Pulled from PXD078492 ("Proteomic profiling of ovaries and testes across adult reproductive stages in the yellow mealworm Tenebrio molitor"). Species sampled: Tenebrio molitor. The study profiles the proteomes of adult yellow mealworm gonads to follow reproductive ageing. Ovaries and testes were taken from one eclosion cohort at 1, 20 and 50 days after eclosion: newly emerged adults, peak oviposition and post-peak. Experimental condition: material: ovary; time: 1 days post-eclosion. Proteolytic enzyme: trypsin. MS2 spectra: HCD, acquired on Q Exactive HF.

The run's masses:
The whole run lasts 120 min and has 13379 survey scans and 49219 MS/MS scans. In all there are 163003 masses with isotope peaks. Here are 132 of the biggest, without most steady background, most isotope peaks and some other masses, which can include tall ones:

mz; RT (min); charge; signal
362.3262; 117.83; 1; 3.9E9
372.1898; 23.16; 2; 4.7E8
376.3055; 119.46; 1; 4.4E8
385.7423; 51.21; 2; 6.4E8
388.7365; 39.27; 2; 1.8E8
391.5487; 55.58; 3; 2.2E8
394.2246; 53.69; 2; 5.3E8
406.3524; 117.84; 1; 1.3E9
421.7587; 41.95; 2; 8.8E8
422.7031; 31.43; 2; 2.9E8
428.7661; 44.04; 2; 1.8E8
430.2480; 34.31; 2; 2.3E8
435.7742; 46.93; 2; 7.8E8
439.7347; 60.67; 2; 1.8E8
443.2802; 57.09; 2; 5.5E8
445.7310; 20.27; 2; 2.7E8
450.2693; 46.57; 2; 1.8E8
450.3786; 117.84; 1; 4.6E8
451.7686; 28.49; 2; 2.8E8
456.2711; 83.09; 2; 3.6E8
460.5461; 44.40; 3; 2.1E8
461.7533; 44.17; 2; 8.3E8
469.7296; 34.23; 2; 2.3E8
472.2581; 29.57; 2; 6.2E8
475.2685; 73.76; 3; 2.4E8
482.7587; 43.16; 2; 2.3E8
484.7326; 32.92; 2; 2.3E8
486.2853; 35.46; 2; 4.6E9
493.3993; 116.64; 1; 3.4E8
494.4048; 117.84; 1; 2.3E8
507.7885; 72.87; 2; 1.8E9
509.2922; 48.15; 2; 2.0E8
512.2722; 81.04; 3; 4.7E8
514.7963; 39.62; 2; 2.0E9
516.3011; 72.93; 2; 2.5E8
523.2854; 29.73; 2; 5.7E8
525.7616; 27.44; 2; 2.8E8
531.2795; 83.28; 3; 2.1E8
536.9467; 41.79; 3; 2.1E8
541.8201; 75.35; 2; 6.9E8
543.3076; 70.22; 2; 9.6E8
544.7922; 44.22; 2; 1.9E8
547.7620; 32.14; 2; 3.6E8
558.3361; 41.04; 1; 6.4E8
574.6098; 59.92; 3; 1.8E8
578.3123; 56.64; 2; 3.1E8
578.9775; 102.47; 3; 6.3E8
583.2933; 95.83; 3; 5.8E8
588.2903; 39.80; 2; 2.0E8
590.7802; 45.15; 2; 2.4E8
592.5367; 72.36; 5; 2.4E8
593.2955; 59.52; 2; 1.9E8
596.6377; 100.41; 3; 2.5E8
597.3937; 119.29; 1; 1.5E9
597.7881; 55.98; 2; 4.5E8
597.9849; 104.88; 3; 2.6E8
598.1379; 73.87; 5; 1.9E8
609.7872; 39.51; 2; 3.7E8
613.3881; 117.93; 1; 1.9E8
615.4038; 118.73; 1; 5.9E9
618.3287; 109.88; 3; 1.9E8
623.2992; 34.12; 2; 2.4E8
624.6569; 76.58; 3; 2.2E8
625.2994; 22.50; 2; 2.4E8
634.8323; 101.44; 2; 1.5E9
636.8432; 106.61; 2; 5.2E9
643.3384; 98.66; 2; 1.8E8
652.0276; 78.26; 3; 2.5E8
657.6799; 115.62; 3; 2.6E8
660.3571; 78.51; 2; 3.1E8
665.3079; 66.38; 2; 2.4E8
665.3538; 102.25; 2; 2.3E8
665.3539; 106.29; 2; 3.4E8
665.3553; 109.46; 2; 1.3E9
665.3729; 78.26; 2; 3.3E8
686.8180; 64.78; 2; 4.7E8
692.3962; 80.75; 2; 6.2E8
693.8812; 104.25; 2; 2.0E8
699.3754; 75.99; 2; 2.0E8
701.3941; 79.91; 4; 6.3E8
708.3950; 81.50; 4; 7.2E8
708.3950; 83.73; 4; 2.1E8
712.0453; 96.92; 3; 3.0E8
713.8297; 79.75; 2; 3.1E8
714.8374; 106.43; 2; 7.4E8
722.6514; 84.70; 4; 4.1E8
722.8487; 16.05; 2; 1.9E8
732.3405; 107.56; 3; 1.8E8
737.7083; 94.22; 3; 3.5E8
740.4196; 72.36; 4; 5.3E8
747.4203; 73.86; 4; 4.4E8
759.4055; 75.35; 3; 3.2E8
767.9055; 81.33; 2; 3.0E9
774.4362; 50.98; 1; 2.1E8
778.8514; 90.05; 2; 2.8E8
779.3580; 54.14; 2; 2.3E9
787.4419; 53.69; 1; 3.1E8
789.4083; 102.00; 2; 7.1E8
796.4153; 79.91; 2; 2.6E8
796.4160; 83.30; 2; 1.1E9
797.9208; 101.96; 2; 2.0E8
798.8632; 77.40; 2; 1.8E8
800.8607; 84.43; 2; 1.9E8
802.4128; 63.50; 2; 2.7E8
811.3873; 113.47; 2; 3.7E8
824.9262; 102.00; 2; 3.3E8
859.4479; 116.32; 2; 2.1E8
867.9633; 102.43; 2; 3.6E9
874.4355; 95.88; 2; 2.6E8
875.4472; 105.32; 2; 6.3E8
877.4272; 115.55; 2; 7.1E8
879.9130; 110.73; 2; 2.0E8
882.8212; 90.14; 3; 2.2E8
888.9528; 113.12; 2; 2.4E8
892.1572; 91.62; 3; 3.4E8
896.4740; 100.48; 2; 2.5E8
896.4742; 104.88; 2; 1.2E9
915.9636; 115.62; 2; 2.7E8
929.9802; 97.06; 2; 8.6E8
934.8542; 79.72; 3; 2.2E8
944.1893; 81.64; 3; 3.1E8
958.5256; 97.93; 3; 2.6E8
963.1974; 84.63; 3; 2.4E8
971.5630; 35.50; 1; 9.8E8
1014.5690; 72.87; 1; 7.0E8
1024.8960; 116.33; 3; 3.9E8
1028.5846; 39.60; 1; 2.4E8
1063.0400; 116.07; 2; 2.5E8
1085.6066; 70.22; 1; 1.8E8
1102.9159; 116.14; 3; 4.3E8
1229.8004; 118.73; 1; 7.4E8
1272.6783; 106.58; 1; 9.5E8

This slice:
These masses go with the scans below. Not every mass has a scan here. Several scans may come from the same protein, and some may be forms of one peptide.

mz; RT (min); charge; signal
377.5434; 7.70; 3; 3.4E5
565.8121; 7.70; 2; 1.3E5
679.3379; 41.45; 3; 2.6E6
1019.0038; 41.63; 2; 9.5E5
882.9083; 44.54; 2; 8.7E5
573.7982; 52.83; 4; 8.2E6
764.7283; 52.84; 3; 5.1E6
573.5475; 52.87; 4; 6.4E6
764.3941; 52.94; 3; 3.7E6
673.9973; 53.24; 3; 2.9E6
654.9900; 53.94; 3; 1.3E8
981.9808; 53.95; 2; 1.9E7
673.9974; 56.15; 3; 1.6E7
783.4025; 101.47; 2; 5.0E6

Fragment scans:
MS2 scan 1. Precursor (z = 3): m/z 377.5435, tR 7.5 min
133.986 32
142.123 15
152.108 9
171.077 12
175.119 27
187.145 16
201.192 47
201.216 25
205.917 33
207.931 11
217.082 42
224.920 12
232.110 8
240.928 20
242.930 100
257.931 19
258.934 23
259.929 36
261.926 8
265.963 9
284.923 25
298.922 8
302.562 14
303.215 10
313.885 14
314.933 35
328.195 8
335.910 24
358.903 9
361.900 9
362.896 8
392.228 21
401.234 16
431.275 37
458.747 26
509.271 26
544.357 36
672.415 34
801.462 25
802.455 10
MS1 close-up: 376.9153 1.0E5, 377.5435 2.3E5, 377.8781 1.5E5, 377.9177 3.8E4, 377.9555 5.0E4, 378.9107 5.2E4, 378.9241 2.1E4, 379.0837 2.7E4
Fragment matches:
175.119 → y1+
303.215 → y2+
152.108 → y2++
431.275 → y3+
544.357 → y4+
672.415 → y5+
801.462 → y6+
401.234 → y6++
458.747 → y7++
509.271 → y8++
328.195 → y5-NH3++
392.228 → y6-H2O++
187.145 → a2+
Top candidate: LTDEQIQKR [99%]
Protein: Uncharacterized protein (GEV33_002021, A0A8J6HU37)

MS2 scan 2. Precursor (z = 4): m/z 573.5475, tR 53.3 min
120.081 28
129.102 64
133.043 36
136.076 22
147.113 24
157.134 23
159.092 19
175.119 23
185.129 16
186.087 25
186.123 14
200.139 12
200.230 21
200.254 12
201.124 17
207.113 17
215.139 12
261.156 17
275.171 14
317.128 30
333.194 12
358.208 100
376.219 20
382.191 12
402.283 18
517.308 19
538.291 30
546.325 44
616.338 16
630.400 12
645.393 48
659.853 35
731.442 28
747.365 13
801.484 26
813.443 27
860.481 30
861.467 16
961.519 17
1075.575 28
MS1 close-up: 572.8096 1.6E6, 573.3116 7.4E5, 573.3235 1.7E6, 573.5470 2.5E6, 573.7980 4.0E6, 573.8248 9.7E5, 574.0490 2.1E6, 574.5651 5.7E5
Fragment matches:
175.119 → y1+
402.283 → y3+
517.308 → y4+
630.400 → y5+
731.442 → y6+
860.481 → y7+
1075.575 → y9+
538.291 → y9++
616.338 → y11++
659.853 → y12++
201.124 → b2+
133.043 → Imm-C(cam)
Top candidate: ISKEC(+57.02)QQVSGVSQETIDKVR [99%]
Protein: Uncharacterized protein (GEV33_002021, A0A8J6HU37)

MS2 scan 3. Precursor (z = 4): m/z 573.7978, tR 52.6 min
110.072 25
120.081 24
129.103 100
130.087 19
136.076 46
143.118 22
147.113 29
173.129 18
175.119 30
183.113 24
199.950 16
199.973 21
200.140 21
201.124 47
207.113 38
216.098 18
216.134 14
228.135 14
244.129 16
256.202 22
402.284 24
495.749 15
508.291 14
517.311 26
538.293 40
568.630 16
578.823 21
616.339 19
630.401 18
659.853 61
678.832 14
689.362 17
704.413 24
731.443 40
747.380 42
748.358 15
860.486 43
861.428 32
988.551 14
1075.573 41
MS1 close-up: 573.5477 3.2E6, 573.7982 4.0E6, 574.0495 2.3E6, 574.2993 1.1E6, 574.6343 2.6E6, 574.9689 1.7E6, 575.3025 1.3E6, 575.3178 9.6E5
Fragment matches:
175.119 → y1+
402.284 → y3+
517.311 → y4+
630.401 → y5+
731.443 → y6+
860.486 → y7+
988.551 → y8+
1075.573 → y9+
538.293 → y9++
616.339 → y11++
659.853 → y12++
201.124 → b2+
578.823 → y10-H2O++
183.113 → b2-H2O+
173.129 → a2+
200.140 → internal QV-CO
216.098 → internal SQ
216.134 → internal SK
228.135 → internal QV
244.129 → internal DK
Top candidate: ISKEC(+57.02)QQVSGVSQETIDKVR as its M+1 isotope [99%]
Protein: Uncharacterized protein (GEV33_002021, A0A8J6HU37)

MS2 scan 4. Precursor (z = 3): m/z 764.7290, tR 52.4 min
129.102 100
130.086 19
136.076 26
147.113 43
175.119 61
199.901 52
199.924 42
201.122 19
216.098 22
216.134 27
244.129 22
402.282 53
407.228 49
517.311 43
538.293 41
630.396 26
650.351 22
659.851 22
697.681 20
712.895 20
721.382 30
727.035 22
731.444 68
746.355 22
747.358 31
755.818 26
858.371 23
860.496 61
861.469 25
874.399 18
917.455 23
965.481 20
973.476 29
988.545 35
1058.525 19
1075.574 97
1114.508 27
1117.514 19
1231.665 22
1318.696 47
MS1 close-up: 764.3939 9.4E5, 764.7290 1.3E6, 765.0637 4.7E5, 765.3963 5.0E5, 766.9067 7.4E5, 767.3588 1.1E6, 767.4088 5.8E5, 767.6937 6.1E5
Fragment matches:
175.119 → y1+
402.282 → y3+
517.311 → y4+
630.396 → y5+
731.444 → y6+
860.496 → y7+
988.545 → y8+
1075.574 → y9+
538.293 → y9++
1231.665 → y11+
1318.696 → y12+
659.851 → y12++
917.455 → y16++
201.122 → b2+
746.355 → b6+
874.399 → b7+
973.476 → b8+
1117.514 → b10+
216.098 → internal SQ
216.134 → internal SK
244.129 → internal DK
747.358 → b6+ 13C
Top candidate: ISKEC(+57.02)QQVSGVSQETIDKVR as its M+1 isotope [99%]
Protein: Uncharacterized protein (GEV33_002021, A0A8J6HU37)

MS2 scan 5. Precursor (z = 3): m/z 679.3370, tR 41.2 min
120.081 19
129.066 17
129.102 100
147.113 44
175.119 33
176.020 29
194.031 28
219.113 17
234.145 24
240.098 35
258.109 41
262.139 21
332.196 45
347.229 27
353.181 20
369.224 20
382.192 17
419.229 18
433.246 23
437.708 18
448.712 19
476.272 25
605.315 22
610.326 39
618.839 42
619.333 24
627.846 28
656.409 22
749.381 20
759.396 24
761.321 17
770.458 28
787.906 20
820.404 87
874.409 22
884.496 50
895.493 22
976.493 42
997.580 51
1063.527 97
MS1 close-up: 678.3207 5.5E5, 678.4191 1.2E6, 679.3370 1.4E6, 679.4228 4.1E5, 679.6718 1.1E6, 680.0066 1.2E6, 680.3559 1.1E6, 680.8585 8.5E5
Relative to scan 2, this peptide measures about 255.17 Da lighter. Shifted by that mass: scan 2's y3+ to 147.113 (y1+ here), y4+ to 262.139 (y2+ here), y6+ to 476.272 (y4+ here), y7+ to 605.315 (y5+ here), y9+ to 820.404 (y7+ here).
Fragment matches:
147.113 → y1+
262.139 → y2+
476.272 → y4+
605.315 → y5+
820.404 → y7+
976.493 → y9+
1063.527 → y10+
874.409 → b7+
437.708 → b7++
129.102 → y1-H2O+
Top candidate: ISKEC(+57.02)QQVSGVSQETIDK [90%]
Protein: Uncharacterized protein (GEV33_002021, A0A8J6HU37)

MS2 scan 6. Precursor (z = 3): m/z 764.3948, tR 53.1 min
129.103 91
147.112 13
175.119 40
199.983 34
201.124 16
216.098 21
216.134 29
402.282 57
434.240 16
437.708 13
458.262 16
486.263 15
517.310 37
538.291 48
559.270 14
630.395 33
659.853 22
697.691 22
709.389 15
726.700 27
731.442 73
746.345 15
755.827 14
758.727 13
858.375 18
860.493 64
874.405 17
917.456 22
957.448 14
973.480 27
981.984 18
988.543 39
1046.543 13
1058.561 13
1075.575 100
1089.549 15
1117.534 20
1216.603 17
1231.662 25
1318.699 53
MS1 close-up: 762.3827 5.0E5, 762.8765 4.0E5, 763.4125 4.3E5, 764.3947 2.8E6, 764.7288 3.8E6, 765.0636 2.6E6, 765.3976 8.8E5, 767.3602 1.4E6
The same neutral mass as scan 2, in a different charge state and at about the same time. Recurring here: that scan's y3+, y4+, y5+, y6+, y7+, y9+, y9++ and y12++.
Fragment matches:
175.119 → y1+
402.282 → y3+
517.310 → y4+
630.395 → y5+
731.442 → y6+
860.493 → y7+
988.543 → y8+
1075.575 → y9+
538.291 → y9++
1231.662 → y11+
1318.699 → y12+
659.853 → y12++
709.389 → y13++
917.456 → y16++
981.984 → y17++
697.691 → y18+++
1089.549 → y19++
726.700 → y19+++
201.124 → b2+
458.262 → b4+
746.345 → b6+
874.405 → b7+
437.708 → b7++
973.480 → b8+
1117.534 → b10+
559.270 → b10++
1216.603 → b11+
486.263 → y8-NH3++
758.727 → precursor-NH3+++
216.098 → internal SQ
216.134 → internal SK
Top candidate: ISKEC(+57.02)QQVSGVSQETIDKVR [99%]
Protein: Uncharacterized protein (GEV33_002021, A0A8J6HU37)

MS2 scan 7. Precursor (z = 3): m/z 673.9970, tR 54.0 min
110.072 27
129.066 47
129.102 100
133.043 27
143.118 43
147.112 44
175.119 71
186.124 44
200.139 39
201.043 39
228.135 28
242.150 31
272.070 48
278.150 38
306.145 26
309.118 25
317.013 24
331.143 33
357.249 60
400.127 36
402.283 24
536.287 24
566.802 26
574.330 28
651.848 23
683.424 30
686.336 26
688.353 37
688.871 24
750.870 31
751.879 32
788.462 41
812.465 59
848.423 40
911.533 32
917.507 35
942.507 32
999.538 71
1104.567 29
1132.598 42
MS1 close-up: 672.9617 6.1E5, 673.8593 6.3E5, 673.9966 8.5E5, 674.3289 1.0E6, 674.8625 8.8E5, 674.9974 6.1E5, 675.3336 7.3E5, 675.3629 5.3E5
Fragment matches:
175.119 → y1+
402.283 → y3+
574.330 → y4+
788.462 → y6+
917.507 → y7+
1132.598 → y9+
566.802 → y9++
272.070 → b2-H2O+
400.127 → b3-H2O+
133.043 → Imm-C(cam)
Top candidate: EC(+57.02)QQVSGVSQETID(+57.02)KVR [40%]; anything else [60%]
Protein: Uncharacterized protein (GEV33_002021, A0A8J6HU37), if the peptide is right

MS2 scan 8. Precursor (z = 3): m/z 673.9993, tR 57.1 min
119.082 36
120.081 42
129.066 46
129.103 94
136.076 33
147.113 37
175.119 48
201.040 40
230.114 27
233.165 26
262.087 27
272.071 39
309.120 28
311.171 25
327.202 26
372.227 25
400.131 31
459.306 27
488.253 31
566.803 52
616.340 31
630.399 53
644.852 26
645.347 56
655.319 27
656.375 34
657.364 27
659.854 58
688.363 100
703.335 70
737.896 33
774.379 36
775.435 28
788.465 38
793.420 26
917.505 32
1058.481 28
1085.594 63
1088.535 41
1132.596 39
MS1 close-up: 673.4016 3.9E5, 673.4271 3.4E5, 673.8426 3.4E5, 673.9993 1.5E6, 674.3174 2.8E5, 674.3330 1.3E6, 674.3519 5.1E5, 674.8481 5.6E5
Fragment matches:
175.119 → y1+
459.306 → y3+
788.465 → y6+
917.505 → y7+
1132.596 → y9+
566.803 → y9++
616.340 → y10++
644.852 → y11++
688.363 → y12++
737.896 → y13++
793.420 → y14-NH3++
272.071 → b2-H2O+
400.131 → b3-H2O+
262.087 → a2+
Top candidate: EC(+57.02)QQVSGVSQETIDK(+57.02)VR [65%]; EC(+57.02)QQVSGVSQETID(+57.02)KVR [5%]; anything else [30%]
Positional isomers that this scan does not fully resolve.
Protein: Uncharacterized protein (GEV33_002021, A0A8J6HU37), if the peptide is right

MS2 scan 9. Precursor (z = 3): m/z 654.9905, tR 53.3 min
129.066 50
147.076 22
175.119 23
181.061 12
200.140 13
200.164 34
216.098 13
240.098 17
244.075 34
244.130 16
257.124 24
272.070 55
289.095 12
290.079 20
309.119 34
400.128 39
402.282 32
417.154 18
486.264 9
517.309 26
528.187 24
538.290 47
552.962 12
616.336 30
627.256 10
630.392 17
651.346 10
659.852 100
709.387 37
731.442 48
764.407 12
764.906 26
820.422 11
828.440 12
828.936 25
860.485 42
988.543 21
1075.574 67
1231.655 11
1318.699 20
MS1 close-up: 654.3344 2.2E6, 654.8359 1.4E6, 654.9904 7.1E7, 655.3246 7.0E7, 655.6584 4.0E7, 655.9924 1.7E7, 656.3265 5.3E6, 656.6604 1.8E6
Relative to scan 2, the neutral mass is about 328.21 Da lighter. Recurring here: that scan's y4+, y5+, y6+, y7+, y9+, y9++, y11++ and y12++.
Fragment matches:
175.119 → y1+
402.282 → y3+
517.309 → y4+
630.392 → y5+
731.442 → y6+
860.485 → y7+
988.543 → y8+
1075.574 → y9+
538.290 → y9++
1231.655 → y11+
616.336 → y11++
1318.699 → y12+
659.852 → y12++
709.387 → y13++
290.079 → b2+
486.264 → y8-NH3++
651.346 → y12-NH3++
764.407 → y14-H2O++
764.906 → y14-NH3++
828.440 → y15-H2O++
828.936 → y15-NH3++
272.070 → b2-H2O+
400.128 → b3-H2O+
528.187 → b4-H2O+
627.256 → b5-H2O+
216.098 → internal SQ
244.130 → internal DK
257.124 → internal QQ
289.095 → internal C(+57.02)Q
417.154 → internal C(+57.02)QQ
Top candidate: EC(+57.02)QQVSGVSQETIDKVR [99%]
Protein: Uncharacterized protein (GEV33_002021, A0A8J6HU37)

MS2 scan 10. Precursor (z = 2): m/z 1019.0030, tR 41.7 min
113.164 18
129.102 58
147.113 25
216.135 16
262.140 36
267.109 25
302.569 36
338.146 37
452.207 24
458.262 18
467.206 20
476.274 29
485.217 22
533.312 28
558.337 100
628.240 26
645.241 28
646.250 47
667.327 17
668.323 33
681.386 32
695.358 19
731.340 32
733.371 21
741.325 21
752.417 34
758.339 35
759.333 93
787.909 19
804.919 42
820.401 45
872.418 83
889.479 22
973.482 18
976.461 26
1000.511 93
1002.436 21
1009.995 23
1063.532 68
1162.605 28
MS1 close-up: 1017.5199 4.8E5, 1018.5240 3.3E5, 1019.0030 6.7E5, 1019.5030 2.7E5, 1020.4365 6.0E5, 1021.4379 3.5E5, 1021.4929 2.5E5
Fragment matches:
147.113 → y1+
262.140 → y2+
476.274 → y4+
733.371 → y6+
820.401 → y7+
1063.532 → y10+
1162.605 → y11+
458.262 → b4+
973.482 → b8+
129.102 → y1-H2O+
1009.995 → precursor-NH3++
Top candidate: ISKEC(+57.02)QQVSGVSQETIDK as its M+1 isotope [90%]
Protein: Uncharacterized protein (GEV33_002021, A0A8J6HU37)

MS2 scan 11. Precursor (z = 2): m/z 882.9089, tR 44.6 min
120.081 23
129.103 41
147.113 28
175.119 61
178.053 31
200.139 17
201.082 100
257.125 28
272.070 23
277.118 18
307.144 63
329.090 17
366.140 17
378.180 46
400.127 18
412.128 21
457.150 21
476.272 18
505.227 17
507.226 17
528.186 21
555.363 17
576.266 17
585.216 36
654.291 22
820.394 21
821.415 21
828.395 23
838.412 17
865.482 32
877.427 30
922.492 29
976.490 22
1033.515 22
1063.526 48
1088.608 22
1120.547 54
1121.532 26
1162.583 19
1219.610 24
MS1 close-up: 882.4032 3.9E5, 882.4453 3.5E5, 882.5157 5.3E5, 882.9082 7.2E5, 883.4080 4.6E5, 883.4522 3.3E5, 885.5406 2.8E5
Compared with scan 9, this peptide measures about 198.15 Da lighter. Moved by the same mass: scan 9's y9+ to 877.427 (y7+ here), y11+ to 1033.515 (y9+ here), y12+ to 1120.547 (y10+ here).
Fragment matches:
147.113 → y1+
476.272 → y4+
877.427 → y7+
976.490 → y8+
1033.515 → y9+
1120.547 → y10+
1219.610 → y11+
129.103 → y1-H2O+
272.070 → b2-H2O+
400.127 → b3-H2O+
528.186 → b4-H2O+
Top candidate: EC(+57.02)QQVSGVSQE(+57.02)TIDK [70%]; anything else [30%]
Protein: Uncharacterized protein (GEV33_002021, A0A8J6HU37), if the peptide is right

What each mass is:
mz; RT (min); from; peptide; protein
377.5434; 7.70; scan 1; LTDEQIQKR; Uncharacterized protein (A0A8J6HU37)
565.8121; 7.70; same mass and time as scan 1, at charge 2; LTDEQIQKR; Uncharacterized protein (A0A8J6HU37)
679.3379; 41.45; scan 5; ISKEC(+57.02)QQVSGVSQETIDK; Uncharacterized protein (A0A8J6HU37)
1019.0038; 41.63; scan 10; ISKEC(+57.02)QQVSGVSQETIDK as its M+1 isotope; Uncharacterized protein (A0A8J6HU37)
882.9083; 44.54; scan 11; EC(+57.02)QQVSGVSQE(+57.02)TIDK (uncertain); Uncharacterized protein (A0A8J6HU37), if the peptide is right
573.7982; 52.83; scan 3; ISKEC(+57.02)QQVSGVSQETIDKVR as its M+1 isotope; Uncharacterized protein (A0A8J6HU37)
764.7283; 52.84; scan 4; ISKEC(+57.02)QQVSGVSQETIDKVR as its M+1 isotope; Uncharacterized protein (A0A8J6HU37)
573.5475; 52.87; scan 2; ISKEC(+57.02)QQVSGVSQETIDKVR; Uncharacterized protein (A0A8J6HU37)
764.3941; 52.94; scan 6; ISKEC(+57.02)QQVSGVSQETIDKVR; Uncharacterized protein (A0A8J6HU37)
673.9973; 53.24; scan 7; EC(+57.02)QQVSGVSQETID(+57.02)KVR (only a guess); Uncharacterized protein (A0A8J6HU37), if the peptide is right
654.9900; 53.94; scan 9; EC(+57.02)QQVSGVSQETIDKVR; Uncharacterized protein (A0A8J6HU37)
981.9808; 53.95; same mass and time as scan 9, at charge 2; EC(+57.02)QQVSGVSQETIDKVR; Uncharacterized protein (A0A8J6HU37)
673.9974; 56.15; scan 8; EC(+57.02)QQVSGVSQETIDK(+57.02)VR (uncertain); Uncharacterized protein (A0A8J6HU37), if the peptide is right
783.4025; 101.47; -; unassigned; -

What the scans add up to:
- Scans 1, 2, 3, 4, 5, 6, 9 and 10: 4 peptides of Uncharacterized protein (GEV33_002021, A0A8J6HU37). These scans cover residues 19-27 and 30-49 of its 405 residues. Scans 7, 8 and 11 may belong here too.